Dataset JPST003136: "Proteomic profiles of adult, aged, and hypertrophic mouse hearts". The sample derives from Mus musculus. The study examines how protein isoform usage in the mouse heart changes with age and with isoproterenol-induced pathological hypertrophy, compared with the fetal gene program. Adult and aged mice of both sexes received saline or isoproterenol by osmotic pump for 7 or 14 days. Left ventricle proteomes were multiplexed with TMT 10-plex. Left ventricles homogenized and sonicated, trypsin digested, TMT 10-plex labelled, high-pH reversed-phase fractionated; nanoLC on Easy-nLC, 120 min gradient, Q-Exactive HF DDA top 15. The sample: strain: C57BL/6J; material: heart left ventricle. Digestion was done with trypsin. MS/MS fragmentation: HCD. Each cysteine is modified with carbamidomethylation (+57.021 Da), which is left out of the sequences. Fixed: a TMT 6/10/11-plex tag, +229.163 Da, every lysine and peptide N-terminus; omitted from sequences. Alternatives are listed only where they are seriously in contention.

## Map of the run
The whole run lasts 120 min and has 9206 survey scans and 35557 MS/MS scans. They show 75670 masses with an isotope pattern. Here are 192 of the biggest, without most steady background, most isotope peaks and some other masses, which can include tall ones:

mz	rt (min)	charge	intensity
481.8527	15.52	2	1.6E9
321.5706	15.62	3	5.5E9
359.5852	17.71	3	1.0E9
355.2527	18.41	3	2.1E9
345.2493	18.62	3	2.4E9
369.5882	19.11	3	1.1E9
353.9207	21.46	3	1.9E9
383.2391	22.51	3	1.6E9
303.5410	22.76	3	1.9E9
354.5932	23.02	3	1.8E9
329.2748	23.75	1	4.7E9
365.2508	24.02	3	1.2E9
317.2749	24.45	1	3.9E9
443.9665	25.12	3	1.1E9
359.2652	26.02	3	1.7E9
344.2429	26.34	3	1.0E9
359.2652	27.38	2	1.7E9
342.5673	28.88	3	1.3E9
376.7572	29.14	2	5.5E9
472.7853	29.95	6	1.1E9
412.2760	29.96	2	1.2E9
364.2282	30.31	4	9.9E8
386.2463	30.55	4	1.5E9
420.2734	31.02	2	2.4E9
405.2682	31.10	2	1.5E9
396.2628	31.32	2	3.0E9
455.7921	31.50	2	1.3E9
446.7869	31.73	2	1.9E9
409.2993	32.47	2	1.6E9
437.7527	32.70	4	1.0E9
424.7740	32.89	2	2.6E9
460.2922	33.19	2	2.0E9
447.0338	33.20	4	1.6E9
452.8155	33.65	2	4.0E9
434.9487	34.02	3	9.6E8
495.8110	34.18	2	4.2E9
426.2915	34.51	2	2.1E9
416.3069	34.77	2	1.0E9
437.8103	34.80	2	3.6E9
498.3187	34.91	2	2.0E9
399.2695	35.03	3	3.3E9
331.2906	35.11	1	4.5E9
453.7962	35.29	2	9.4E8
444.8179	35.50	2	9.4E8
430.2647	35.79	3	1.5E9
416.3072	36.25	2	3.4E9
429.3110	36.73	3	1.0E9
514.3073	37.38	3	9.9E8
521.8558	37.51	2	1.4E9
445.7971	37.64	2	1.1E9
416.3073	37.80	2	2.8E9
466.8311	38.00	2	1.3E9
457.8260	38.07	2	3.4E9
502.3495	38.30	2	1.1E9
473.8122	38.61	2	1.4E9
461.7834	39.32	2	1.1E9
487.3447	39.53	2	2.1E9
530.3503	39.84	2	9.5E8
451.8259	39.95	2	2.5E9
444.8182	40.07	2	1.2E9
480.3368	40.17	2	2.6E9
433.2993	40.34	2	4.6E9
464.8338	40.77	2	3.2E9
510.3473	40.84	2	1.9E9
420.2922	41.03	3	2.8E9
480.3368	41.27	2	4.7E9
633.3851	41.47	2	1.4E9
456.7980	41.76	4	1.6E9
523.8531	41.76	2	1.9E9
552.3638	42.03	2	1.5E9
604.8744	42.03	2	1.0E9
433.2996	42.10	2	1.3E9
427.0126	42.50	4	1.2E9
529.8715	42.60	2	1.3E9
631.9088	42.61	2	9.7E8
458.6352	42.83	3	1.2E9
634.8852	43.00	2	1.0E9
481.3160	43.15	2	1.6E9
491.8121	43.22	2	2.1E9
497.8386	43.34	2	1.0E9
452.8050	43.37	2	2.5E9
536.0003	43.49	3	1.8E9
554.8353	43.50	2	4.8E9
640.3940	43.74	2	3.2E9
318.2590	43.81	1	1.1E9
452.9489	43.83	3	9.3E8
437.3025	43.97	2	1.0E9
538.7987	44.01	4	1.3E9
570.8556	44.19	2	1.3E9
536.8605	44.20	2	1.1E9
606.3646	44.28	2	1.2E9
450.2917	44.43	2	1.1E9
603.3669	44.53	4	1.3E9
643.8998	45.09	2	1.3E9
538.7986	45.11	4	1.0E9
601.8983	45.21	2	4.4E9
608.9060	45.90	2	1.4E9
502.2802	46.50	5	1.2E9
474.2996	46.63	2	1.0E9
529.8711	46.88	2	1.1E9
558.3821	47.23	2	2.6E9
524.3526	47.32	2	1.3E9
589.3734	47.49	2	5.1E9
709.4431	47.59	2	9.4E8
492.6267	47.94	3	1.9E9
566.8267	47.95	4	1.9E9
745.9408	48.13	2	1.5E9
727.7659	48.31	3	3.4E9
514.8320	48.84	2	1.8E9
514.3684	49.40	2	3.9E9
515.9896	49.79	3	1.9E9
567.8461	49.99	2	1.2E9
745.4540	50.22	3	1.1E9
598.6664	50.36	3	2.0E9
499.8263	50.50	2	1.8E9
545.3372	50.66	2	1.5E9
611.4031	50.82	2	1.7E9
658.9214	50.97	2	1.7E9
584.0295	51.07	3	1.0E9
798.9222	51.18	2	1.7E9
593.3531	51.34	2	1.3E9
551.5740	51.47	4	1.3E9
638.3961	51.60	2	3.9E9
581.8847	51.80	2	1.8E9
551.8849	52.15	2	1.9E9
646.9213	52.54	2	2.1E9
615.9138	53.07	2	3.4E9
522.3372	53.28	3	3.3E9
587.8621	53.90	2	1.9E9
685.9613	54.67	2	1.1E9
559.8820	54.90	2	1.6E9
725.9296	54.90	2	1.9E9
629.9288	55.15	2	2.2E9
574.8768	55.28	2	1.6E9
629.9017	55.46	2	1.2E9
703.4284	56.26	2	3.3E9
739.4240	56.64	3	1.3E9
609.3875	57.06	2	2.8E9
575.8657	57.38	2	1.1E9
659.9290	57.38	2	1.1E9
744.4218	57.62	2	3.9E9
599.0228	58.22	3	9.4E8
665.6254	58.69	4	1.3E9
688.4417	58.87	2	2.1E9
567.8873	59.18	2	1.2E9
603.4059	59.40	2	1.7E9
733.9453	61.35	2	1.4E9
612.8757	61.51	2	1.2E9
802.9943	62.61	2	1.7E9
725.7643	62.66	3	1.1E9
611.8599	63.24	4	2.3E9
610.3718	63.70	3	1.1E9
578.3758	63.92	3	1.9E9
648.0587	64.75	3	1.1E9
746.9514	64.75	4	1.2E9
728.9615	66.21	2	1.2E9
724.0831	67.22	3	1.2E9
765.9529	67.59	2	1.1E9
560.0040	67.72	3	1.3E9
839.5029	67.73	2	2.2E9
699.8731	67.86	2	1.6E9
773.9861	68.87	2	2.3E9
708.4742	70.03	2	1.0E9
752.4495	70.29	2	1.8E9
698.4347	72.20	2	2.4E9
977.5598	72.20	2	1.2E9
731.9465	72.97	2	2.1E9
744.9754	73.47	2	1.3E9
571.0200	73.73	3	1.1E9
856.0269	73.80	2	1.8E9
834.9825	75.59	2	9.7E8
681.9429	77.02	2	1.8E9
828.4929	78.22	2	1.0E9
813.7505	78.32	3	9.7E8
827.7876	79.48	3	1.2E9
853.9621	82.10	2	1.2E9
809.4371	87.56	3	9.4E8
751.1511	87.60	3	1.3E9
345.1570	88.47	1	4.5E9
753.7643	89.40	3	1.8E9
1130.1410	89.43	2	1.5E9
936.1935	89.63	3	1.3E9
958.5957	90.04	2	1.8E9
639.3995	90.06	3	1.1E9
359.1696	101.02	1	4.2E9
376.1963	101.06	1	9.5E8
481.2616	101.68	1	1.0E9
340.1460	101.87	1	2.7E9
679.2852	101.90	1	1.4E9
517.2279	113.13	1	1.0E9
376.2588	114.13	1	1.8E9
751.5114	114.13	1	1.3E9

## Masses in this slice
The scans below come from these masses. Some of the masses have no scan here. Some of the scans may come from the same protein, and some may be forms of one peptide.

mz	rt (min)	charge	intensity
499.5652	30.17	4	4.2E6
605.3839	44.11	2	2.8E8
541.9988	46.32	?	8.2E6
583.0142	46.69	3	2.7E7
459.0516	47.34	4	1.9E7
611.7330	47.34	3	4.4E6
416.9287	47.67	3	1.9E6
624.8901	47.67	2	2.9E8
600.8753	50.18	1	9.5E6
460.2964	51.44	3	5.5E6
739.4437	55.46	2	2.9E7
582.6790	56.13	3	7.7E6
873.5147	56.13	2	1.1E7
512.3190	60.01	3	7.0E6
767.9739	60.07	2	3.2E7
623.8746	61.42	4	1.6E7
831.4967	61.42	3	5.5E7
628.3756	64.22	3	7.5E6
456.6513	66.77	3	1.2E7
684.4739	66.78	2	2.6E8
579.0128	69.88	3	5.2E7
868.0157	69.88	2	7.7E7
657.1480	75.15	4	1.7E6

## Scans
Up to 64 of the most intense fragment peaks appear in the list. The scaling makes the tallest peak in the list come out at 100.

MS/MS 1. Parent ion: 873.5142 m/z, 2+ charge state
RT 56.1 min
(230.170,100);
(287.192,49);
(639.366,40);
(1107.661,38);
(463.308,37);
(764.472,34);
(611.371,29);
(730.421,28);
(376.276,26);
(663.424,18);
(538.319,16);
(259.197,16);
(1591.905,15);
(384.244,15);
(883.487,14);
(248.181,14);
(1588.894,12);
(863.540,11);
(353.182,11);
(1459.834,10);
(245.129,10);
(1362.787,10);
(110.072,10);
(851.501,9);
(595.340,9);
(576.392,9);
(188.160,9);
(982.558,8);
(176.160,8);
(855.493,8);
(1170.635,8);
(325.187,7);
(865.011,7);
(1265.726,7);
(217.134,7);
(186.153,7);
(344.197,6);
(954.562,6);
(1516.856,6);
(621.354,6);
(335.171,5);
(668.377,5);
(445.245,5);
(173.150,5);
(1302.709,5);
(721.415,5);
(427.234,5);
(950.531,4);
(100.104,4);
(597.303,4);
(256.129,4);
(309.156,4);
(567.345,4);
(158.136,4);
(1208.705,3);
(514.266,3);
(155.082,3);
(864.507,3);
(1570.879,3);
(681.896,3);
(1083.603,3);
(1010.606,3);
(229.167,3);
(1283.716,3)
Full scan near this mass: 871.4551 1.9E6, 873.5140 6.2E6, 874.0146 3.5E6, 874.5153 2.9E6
Explained peaks:
cleaved tag: 230.170
b1: 287.192
b5: 639.366
y8: 1107.661
y2: 463.308
y5: 764.472
a5: 611.371
y12 2+: 730.421
y1: 376.276
y4: 663.424
b4: 538.319
a1: 259.197
b2: 384.244
b7: 883.487
y6: 863.540
internal PPGT: 353.182
y12: 1459.834
internal PF: 245.129
y11: 1362.787
y3: 576.392
b8: 982.558
a7: 855.493
b10: 1170.635
y10: 1265.726
internal PF-CO: 217.134
internal PFV: 344.197
a8: 954.562
b5-H2O: 621.354
internal TPFV: 445.245
y12-H2O 2+: 721.415
internal PPGTPF: 597.303
internal PGT: 256.129
y9: 1208.705
internal PG: 155.082
precursor-H2O 2+: 864.507
y11 2+: 681.896
b9: 1083.603
y7: 1010.606
b11: 1283.716
Putative peptide: GPPGTPFVTSISK
Assignment confidence: firm, 99%

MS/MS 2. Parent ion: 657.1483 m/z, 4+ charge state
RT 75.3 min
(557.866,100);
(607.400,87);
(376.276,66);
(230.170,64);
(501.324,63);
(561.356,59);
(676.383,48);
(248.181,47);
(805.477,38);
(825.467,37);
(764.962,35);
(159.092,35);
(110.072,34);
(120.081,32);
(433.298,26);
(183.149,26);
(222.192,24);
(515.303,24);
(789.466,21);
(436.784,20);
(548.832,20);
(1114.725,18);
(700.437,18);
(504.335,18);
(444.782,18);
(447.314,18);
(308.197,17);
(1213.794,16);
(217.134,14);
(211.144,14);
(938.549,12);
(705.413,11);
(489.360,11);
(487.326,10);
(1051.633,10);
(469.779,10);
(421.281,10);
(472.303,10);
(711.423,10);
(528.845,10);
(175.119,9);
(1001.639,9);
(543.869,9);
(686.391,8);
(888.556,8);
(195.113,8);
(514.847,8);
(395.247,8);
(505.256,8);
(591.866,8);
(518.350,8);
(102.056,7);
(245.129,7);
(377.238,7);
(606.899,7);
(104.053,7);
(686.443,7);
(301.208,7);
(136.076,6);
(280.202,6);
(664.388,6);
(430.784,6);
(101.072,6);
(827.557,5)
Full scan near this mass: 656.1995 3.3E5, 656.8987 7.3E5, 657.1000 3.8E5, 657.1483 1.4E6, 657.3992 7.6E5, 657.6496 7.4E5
Explained peaks:
b6 2+: 557.866
b7 2+: 607.400
y1: 376.276
cleaved tag: 230.170
b5 2+: 501.324
y4: 561.356
y5: 676.383
b9 2+: 764.962
imm(W): 159.092
internal PI-CO: 183.149
y6: 789.466
y9 2+: 548.832
b6: 1114.725
b8 2+: 700.437
y3: 504.335
b4 2+: 444.782
y2: 447.314
internal PPI: 308.197
b7: 1213.794
internal PI: 211.144
internal PPII: 421.281
b5: 1001.639
b4: 888.556
internal PP: 195.113
b3 2+: 395.247
imm(E): 102.056
Putative peptide: KDSVLLVWEPPIIDGGAK via the M+1 peak
Assignment confidence: firm, 99%

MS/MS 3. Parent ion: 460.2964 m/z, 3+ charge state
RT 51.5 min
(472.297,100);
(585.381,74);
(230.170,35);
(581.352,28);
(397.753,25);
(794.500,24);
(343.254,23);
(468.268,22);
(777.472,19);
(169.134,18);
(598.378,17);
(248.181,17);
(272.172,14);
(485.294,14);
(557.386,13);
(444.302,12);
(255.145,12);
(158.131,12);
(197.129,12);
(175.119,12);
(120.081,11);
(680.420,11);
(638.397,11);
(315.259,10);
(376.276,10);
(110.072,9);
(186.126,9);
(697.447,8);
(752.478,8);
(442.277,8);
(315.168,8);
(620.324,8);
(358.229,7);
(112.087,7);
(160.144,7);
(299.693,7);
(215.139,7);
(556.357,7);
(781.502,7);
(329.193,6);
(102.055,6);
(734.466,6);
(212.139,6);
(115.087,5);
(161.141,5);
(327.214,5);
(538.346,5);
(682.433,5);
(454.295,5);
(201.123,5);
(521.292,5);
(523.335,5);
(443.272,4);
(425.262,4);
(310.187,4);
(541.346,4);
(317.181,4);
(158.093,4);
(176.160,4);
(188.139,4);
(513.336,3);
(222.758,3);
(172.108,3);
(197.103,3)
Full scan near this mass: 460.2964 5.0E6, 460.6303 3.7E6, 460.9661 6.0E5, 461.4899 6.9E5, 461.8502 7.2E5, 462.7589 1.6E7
Explained peaks:
b2: 472.297
b3: 585.381
cleaved tag: 230.170
y5-NH3: 581.352
y7 2+: 397.753
y7: 794.500
b1: 343.254
y4-NH3: 468.268
y7-NH3: 777.472
internal PV-CO: 169.134
y5: 598.378
y2: 272.172
y4: 485.294
a3: 557.386
a2: 444.302
y2-NH3: 255.145
internal PV: 197.129
y1: 175.119
y6-NH3: 680.420
a1: 315.259
y6: 697.447
imm(R-NH3): 112.087
y5 2+: 299.693
b5: 781.502
imm(E): 102.055
internal IGR: 327.214
b4: 682.433
y8 2+: 454.295
internal PVIGR: 523.335
y1-NH3: 158.093
Putative peptide: IEIPVIGRPR
Assignment confidence: firm, 99%

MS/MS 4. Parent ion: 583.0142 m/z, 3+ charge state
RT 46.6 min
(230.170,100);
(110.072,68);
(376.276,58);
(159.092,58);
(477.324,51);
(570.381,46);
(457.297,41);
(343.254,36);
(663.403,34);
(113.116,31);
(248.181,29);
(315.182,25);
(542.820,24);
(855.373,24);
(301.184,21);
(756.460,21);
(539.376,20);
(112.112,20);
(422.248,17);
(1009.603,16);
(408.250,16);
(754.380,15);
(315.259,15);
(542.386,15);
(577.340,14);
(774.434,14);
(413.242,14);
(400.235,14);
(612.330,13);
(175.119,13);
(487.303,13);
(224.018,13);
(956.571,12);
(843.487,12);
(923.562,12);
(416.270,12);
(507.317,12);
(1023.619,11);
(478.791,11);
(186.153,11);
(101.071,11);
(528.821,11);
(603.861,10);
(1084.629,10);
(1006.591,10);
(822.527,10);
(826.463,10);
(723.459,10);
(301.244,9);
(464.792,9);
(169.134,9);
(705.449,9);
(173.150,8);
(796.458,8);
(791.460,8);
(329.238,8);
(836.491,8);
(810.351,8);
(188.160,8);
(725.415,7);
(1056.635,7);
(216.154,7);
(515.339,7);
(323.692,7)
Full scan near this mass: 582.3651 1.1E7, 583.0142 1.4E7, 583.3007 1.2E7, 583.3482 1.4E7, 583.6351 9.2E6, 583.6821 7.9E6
Explained peaks:
cleaved tag: 230.170
y1: 376.276
imm(W): 159.092
y2: 477.324
y3: 663.403
b3 2+: 315.182
b7 2+: 542.820
b5 2+: 422.248
precursor-NH3 3+: 577.340
y4-NH3: 774.434
b5-H2O 2+: 413.242
b3-NH3: 612.330
b6: 956.571
b5: 843.487
b6 2+: 478.791
imm(Q): 101.071
b7: 1084.629
b5-NH3: 826.463
y4: 791.460
b4-NH3: 725.415
a7: 1056.635
y3-NH3 2+: 323.692
Putative peptide: RNEITLQWTK
Assignment confidence: firm, 99%

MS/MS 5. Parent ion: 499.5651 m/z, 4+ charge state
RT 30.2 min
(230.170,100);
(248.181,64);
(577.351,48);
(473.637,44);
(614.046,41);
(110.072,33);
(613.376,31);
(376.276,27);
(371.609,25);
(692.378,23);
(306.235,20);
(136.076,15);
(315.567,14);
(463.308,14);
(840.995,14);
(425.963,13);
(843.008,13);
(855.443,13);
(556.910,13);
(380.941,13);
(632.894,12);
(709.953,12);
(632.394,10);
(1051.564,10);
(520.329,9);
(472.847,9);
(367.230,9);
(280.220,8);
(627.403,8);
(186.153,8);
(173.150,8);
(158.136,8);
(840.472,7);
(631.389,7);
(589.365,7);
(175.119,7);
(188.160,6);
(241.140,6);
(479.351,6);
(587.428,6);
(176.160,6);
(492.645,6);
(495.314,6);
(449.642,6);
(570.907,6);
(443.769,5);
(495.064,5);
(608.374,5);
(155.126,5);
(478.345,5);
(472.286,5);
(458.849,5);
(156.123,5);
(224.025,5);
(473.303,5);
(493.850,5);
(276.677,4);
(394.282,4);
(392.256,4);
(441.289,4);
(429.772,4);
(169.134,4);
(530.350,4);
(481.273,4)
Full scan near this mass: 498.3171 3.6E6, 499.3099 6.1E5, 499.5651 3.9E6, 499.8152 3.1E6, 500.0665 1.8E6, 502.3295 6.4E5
Explained peaks:
cleaved tag: 230.170
y4: 577.351
b6 3+: 473.637
y1: 376.276
y5: 692.378
imm(Y): 136.076
b2 3+: 315.567
y2: 463.308
y6: 855.443
b4 3+: 380.941
b6 2+: 709.953
y8: 1051.564
y3: 520.329
b2 2+: 472.847
b1: 587.428
b7 3+: 492.645
precursor-NH3 4+: 495.314
b4 2+: 570.907
precursor-H2O 4+: 495.064
Putative peptide: KKPVYDGGSK
Assignment confidence: firm, 99%

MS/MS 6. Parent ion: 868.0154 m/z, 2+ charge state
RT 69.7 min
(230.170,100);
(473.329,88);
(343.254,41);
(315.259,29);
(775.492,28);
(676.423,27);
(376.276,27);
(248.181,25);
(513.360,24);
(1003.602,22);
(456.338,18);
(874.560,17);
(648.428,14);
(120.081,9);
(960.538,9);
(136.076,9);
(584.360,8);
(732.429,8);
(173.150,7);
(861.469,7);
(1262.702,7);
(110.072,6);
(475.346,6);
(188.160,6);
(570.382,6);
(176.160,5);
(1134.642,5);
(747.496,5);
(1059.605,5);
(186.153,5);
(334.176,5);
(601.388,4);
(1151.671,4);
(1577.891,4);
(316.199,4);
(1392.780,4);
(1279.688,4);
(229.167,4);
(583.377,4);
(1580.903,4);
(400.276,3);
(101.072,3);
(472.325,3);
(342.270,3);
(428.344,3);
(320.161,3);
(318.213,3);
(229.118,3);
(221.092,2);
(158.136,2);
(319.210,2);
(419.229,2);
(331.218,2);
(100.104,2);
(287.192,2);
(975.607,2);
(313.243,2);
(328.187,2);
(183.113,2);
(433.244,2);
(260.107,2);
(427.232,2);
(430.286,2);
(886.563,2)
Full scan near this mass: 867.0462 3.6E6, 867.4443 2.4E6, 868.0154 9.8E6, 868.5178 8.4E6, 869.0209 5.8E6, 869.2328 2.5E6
Explained peaks:
cleaved tag: 230.170
y2: 473.329
b1: 343.254
a1: 315.259
b5: 775.492
b4: 676.423
y1: 376.276
b3: 513.360
b7: 1003.602
b2: 456.338
b6: 874.560
a4: 648.428
y6: 960.538
imm(Y): 136.076
y3-NH3: 584.360
y4: 732.429
y5: 861.469
b9: 1262.702
b8: 1134.642
a5: 747.496
y7: 1059.605
internal LGY: 334.176
y3: 601.388
y10: 1392.780
y9: 1279.688
y3-H2O: 583.377
imm(Q): 101.072
a2: 428.344
internal GYV: 320.161
internal VE: 229.118
internal GY: 221.092
internal GYVV: 419.229
a7: 975.607
internal VVE: 328.187
internal LGYV: 433.244
internal MQ: 260.107
Putative peptide: ILGYVVEMQPK
Assignment confidence: firm, 99%

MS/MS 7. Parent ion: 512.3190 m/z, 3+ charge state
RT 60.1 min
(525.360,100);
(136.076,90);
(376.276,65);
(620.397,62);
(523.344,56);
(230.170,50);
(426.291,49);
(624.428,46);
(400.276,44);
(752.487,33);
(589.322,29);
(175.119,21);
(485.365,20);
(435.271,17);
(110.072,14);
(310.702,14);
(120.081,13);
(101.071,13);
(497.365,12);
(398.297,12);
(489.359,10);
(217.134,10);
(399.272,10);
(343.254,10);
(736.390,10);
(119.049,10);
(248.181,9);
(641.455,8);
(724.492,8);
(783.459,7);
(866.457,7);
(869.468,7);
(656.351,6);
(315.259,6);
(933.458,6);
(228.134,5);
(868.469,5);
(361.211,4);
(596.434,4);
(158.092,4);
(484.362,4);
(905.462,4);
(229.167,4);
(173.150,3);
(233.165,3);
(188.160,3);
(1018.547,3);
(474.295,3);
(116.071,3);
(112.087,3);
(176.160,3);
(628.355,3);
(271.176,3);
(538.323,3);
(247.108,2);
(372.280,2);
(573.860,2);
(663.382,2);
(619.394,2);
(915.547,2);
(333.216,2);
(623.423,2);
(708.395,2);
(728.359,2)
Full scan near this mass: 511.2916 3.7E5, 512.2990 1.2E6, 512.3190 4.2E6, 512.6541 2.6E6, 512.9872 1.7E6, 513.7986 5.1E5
Explained peaks:
b3: 525.360
imm(Y): 136.076
y1: 376.276
y3: 620.397
y2: 523.344
cleaved tag: 230.170
b2: 426.291
b4: 624.428
b5: 752.487
y3 2+: 310.702
imm(F): 120.081
imm(Q): 101.071
a3: 497.365
a2: 398.297
a5: 724.492
y4: 783.459
internal VQ: 228.134
a4: 596.434
b6: 915.547
Putative peptide: PVVVQYPFK
Assignment confidence: firm, 99%

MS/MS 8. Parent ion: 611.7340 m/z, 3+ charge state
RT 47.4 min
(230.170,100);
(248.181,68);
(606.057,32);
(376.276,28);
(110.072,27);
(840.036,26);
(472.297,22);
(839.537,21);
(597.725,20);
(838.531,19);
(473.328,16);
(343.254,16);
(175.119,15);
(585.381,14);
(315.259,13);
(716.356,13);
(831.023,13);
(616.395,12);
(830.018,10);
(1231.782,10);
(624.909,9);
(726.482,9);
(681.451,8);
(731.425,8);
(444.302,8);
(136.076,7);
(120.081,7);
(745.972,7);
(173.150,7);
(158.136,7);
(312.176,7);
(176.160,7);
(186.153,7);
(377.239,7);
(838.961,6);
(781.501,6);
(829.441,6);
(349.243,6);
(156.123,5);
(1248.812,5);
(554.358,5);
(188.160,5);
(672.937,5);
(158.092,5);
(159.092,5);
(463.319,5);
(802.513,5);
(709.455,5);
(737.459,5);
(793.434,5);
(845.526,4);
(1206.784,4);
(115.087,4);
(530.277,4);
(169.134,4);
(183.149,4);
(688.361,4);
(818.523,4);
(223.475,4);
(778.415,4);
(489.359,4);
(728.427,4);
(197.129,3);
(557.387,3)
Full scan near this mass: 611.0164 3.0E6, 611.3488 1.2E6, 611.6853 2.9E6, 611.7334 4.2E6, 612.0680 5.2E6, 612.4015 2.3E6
Compared with scan 3, the neutral mass is about 454.31 Da heavier. Shared peaks include that scan's b1, b2, b3 and b5. Shifted by that mass, divided by the ion's charge: scan 3's y2 to 726.482 (y4 here), y7 to 1248.812 (y9 here), y7 2+ to 624.909 (y9 2+ here), y8 2+ to 681.451 (y10 2+ here).
Explained peaks:
cleaved tag: 230.170
precursor-NH3 3+: 606.057
y1: 376.276
b2: 472.297
y2: 473.328
b1: 343.254
b3: 585.381
a1: 315.259
y9-NH3 2+: 616.395
y9-NH3: 1231.782
y9 2+: 624.909
y4: 726.482
y10 2+: 681.451
a2: 444.302
y11 2+: 745.972
b5: 781.501
y9: 1248.812
b8 2+: 554.358
y10-NH3 2+: 672.937
y4-NH3: 709.455
y11-NH3 2+: 737.459
a3: 557.387
Putative peptide: IEIPVIGRPRPK
Assignment confidence: firm, 99%

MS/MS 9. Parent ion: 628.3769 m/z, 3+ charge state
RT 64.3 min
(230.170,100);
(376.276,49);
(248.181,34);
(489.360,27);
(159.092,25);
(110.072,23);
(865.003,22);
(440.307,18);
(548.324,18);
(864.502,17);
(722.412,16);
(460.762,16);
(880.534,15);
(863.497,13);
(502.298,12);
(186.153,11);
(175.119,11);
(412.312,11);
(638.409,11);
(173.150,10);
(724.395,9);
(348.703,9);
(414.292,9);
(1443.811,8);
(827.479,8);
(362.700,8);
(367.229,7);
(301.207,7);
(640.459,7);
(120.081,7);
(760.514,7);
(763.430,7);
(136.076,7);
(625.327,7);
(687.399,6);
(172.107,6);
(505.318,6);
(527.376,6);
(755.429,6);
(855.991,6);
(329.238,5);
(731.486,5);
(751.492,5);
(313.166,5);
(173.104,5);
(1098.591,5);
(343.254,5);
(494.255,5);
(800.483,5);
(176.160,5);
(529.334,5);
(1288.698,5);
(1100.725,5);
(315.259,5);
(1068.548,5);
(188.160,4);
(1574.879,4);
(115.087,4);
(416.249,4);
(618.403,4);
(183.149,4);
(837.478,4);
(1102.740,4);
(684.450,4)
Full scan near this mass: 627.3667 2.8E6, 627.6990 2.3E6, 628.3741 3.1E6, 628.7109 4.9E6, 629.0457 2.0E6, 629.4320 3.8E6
Explained peaks:
cleaved tag: 230.170
y1: 376.276
imm(W): 159.092
b2: 440.307
y3: 548.324
y10 2+: 722.412
b6: 880.534
y6 2+: 502.298
a2: 412.312
b4: 638.409
y10: 1443.811
y4-NH3: 687.399
b5: 751.492
y5-NH3: 800.483
Putative peptide: PLPTIEWLRGDK
Assignment confidence: firm, 99%

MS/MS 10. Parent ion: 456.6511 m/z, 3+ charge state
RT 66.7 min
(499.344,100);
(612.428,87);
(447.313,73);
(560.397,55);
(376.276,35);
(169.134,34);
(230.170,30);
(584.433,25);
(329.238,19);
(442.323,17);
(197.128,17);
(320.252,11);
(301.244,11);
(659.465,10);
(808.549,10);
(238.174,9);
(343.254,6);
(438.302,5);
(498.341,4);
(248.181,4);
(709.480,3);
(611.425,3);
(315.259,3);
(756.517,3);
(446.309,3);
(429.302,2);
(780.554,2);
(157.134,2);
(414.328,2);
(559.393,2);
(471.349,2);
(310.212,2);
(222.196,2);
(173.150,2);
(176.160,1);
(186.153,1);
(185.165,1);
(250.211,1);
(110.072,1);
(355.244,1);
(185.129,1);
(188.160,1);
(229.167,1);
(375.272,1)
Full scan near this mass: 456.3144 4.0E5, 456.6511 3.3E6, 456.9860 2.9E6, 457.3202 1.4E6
Explained peaks:
b3: 499.344
b4: 612.428
y2: 447.313
y3: 560.397
y1: 376.276
internal PV-CO: 169.134
cleaved tag: 230.170
a4: 584.433
b1: 329.238
b2: 442.323
internal PV: 197.128
a1: 301.244
y4: 659.465
b6: 808.549
b5: 709.480
y5: 756.517
y2-H2O: 429.302
a6: 780.554
internal IA-CO: 157.134
a2: 414.328
a3: 471.349
internal IPV: 310.212
internal IA: 185.129
Putative peptide: VLGIPVIAK
Assignment confidence: firm, 99%

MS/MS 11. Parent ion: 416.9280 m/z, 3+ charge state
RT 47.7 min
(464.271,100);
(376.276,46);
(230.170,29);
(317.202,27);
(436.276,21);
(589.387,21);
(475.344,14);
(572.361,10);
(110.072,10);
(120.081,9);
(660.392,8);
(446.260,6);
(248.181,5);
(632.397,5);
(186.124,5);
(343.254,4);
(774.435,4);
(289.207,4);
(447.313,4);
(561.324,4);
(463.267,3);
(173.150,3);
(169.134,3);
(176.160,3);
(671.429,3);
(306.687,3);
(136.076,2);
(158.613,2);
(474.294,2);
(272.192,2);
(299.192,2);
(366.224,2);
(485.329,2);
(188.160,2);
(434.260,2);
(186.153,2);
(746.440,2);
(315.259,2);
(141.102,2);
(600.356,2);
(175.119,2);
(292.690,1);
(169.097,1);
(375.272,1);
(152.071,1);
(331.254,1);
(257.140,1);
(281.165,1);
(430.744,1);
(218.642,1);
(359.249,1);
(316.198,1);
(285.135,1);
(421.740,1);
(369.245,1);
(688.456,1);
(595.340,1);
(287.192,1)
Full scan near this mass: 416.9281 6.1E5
Explained peaks:
b2: 464.271
y1: 376.276
cleaved tag: 230.170
b1: 317.202
a2: 436.276
y3: 589.387
y2: 475.344
y3-NH3: 572.361
imm(F): 120.081
b4: 660.392
b2-H2O: 446.260
a4: 632.397
b5: 774.435
a1: 289.207
b3: 561.324
y4-NH3: 671.429
a5: 746.440
y1-NH3: 359.249
y4: 688.456
Putative peptide: SFPVNVK
Assignment confidence: firm, 99%

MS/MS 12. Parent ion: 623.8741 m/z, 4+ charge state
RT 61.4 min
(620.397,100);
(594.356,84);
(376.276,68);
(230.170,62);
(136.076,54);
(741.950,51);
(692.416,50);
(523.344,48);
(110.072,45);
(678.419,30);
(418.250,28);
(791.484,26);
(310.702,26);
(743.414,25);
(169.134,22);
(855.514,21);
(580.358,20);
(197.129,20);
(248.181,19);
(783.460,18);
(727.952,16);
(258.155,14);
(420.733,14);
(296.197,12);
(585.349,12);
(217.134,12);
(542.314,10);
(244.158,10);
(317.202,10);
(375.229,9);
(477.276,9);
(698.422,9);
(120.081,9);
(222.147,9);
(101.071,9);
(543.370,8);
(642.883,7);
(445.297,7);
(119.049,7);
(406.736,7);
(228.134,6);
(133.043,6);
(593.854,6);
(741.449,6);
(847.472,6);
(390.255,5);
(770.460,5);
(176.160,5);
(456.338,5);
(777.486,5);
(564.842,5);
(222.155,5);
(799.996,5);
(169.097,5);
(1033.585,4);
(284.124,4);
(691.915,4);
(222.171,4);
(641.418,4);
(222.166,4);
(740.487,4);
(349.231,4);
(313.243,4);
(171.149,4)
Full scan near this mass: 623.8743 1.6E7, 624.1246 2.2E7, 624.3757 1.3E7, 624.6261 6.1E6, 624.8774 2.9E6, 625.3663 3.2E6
Relative to scan 7, this peptide measures about 957.53 Da heavier. Shared peaks include that scan's y1, y2, y3, y3 2+ and y4.
Explained peaks:
y3: 620.397
b7 2+: 594.356
y1: 376.276
cleaved tag: 230.170
imm(Y): 136.076
b10 2+: 741.950
b9 2+: 692.416
y2: 523.344
b2: 418.250
b11 2+: 791.484
y3 2+: 310.702
b5: 743.414
internal PV-CO: 169.134
b12 2+: 855.514
internal PV: 197.129
y4: 783.460
internal PVV: 296.197
b7-H2O 2+: 585.349
b1: 317.202
imm(F): 120.081
imm(Q): 101.071
b8 2+: 642.883
internal SK: 445.297
internal VQ: 228.134
a2: 390.255
internal PLDSK: 770.460
internal SKPV: 641.418
Putative peptide: STPLDSKPVVVQYPFK
Assignment confidence: firm, 99%

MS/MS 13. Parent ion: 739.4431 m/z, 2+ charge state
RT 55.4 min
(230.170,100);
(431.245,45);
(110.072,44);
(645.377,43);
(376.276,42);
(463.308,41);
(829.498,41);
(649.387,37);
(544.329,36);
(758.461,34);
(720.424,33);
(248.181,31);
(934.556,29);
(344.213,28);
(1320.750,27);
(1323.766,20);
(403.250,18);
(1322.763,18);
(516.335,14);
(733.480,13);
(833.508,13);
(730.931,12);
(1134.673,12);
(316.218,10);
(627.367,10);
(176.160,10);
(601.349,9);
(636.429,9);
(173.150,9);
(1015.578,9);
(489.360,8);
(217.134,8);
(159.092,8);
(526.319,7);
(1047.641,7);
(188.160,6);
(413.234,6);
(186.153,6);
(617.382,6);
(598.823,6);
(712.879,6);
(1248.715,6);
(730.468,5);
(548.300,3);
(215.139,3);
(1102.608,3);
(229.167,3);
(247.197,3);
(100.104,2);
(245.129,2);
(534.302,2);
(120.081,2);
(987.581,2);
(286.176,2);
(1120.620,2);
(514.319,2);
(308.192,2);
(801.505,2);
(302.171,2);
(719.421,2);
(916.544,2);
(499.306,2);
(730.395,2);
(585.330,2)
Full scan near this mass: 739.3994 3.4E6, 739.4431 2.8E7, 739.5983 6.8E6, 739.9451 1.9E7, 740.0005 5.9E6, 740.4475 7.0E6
Explained peaks:
cleaved tag: 230.170
b2: 431.245
b4: 645.377
y1: 376.276
y2: 463.308
b6: 829.498
y3: 649.387
b3: 544.329
b5: 758.461
y4: 720.424
y6: 934.556
b1: 344.213
a2: 403.250
a3: 516.335
y5: 833.508
precursor-NH3 2+: 730.931
y8: 1134.673
a1: 316.218
b4-H2O: 627.367
b7: 1015.578
imm(W): 159.092
b3-H2O: 526.319
y7: 1047.641
b2-H2O: 413.234
a4: 617.382
a5: 730.468
internal IT: 215.139
b8: 1102.608
a7: 987.581
internal TLA: 286.176
a6: 801.505
internal SIT: 302.171
y6-H2O: 916.544
Putative peptide: NSITLAWSK
Assignment confidence: firm, 99%

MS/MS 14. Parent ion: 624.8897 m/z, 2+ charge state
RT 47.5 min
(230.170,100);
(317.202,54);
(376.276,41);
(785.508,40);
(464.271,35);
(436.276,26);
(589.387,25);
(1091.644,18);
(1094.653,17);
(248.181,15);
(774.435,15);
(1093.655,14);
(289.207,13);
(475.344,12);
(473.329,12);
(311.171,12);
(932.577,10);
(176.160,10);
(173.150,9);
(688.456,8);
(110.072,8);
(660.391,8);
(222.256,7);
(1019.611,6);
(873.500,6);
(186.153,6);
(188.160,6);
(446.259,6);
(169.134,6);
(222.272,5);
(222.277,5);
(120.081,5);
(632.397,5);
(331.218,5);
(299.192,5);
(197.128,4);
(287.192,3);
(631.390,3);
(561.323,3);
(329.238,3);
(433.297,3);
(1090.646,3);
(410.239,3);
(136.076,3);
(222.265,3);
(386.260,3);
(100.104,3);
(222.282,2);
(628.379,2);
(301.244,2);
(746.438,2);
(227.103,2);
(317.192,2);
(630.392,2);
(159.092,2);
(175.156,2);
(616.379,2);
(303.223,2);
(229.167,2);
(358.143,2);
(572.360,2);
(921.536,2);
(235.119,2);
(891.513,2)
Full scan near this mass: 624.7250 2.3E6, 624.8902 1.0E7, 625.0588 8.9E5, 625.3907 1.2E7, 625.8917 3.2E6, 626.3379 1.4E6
Same neutral mass as scan 11, in a different charge state and at about the same time. Shared peaks include that scan's b2, b3, b4, b5, y1, y2, y3 and y4.
Explained peaks:
cleaved tag: 230.170
b1: 317.202
y1: 376.276
y5: 785.508
b2: 464.271
a2: 436.276
y3: 589.387
b5: 774.435
a1: 289.207
y2: 475.344
internal PVN: 311.171
y6: 932.577
y4: 688.456
b4: 660.391
b6: 873.500
b2-H2O: 446.259
internal PV-CO: 169.134
imm(F): 120.081
a4: 632.397
internal PV: 197.128
b3: 561.323
internal PVNV: 410.239
a5: 746.438
precursor-NH3 2+: 616.379
y3-NH3: 572.360
Putative peptide: SFPVNVK
Assignment confidence: firm, 99%

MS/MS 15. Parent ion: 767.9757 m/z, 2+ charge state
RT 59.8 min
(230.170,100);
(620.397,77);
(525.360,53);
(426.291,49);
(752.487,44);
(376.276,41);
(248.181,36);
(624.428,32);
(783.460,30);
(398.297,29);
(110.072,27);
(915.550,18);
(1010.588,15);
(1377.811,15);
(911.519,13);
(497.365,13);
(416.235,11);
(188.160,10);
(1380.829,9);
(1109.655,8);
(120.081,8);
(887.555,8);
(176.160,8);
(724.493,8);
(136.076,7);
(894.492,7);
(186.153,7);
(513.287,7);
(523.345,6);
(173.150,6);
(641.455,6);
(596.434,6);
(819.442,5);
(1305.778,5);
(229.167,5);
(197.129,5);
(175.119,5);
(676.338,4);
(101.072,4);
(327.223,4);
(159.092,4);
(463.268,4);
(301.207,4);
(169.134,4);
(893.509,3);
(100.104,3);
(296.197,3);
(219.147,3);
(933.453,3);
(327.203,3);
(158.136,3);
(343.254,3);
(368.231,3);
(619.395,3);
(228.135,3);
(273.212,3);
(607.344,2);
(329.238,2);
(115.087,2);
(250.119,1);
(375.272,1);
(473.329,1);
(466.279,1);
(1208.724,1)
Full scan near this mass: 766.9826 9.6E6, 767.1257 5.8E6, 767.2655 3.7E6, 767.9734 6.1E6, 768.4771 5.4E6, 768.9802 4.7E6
Same neutral mass as scan 7, in a different charge state and at about the same time. The peaks in common include that scan's b3, b4, b5, b6, y1, y2, y3 and y4.
Explained peaks:
cleaved tag: 230.170
y3: 620.397
b3: 525.360
b2: 426.291
b5: 752.487
y1: 376.276
b4: 624.428
y4: 783.460
a2: 398.297
b6: 915.550
y6: 1010.588
y5: 911.519
a3: 497.365
y7: 1109.655
imm(F): 120.081
a6: 887.555
a5: 724.493
imm(Y): 136.076
y5-NH3: 894.492
y2: 523.345
a4: 596.434
imm(Q): 101.072
b1: 327.223
internal VVQ: 327.203
internal VQ: 228.135
y8: 1208.724
Putative peptide: PVVVQYPFK
Assignment confidence: firm, 99%

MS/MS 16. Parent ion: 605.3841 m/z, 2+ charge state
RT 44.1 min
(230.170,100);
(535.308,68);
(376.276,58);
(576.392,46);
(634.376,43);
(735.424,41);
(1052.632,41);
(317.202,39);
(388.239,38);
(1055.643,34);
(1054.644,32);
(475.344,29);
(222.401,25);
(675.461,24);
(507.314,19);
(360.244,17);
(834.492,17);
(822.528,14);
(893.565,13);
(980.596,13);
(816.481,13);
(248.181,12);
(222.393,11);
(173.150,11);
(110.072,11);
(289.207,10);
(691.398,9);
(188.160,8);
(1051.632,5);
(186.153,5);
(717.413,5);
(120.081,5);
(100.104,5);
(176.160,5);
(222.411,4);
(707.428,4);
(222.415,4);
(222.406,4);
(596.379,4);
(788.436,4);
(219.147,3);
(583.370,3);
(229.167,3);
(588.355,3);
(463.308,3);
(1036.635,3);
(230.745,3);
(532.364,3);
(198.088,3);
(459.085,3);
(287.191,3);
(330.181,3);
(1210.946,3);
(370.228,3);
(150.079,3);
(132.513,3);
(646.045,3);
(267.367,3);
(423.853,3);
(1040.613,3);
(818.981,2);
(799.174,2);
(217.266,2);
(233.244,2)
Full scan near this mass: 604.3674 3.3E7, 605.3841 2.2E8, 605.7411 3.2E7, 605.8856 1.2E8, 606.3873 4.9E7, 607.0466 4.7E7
Explained peaks:
cleaved tag: 230.170
b3: 535.308
y1: 376.276
y3: 576.392
b4: 634.376
b5: 735.424
b1: 317.202
b2: 388.239
y2: 475.344
y4: 675.461
a3: 507.314
a2: 360.244
b6: 834.492
y5: 822.528
y6: 893.565
b6-H2O: 816.481
a1: 289.207
b5-H2O: 717.413
imm(F): 120.081
a5: 707.428
precursor-H2O 2+: 596.379
b2-H2O: 370.228
Putative peptide: SAFVTVK
Assignment confidence: firm, 99%

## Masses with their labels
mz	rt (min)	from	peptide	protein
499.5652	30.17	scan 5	KKPVYDGGSK	Ttn
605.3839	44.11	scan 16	SAFVTVK	Ttn
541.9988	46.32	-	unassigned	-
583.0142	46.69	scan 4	RNEITLQWTK	Ttn
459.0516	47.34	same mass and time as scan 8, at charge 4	IEIPVIGRPRPK	Ttn
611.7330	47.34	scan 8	IEIPVIGRPRPK	Ttn
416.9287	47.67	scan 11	SFPVNVK	Ttn
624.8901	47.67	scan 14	SFPVNVK	Ttn
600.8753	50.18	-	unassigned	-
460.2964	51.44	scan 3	IEIPVIGRPR	Ttn
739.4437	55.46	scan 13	NSITLAWSK	Ttn
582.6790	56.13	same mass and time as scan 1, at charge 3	GPPGTPFVTSISK	Ttn
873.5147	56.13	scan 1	GPPGTPFVTSISK	Ttn
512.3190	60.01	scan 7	PVVVQYPFK	Ttn
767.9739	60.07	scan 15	PVVVQYPFK	Ttn
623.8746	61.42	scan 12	STPLDSKPVVVQYPFK	Ttn
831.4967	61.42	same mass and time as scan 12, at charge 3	STPLDSKPVVVQYPFK	Ttn
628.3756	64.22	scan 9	PLPTIEWLRGDK	Ttn
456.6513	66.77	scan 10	VLGIPVIAK	Ttn
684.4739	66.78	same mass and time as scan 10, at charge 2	VLGIPVIAK	Ttn
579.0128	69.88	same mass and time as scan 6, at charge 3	ILGYVVEMQPK	Ttn
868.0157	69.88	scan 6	ILGYVVEMQPK	Ttn
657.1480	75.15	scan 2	KDSVLLVWEPPIIDGGAK via the M+1 peak	Ttn

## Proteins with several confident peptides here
- Scans 1, 2, 3, 4, 5, 6, 7, 8, 9, 10, 11, 12, 13, 14, 15 and 16: 14 peptides of Titin (Ttn, A2ASS6). These scans cover residues 25323-25332, 25442-25453, 25497-25503, 25723-25731, 25894-25900, 25918-25935, 26033-26043, 26087-26095, 26120-26131, 26277-26292, 26295-26307 and 26413-26422 of its 35213 residues.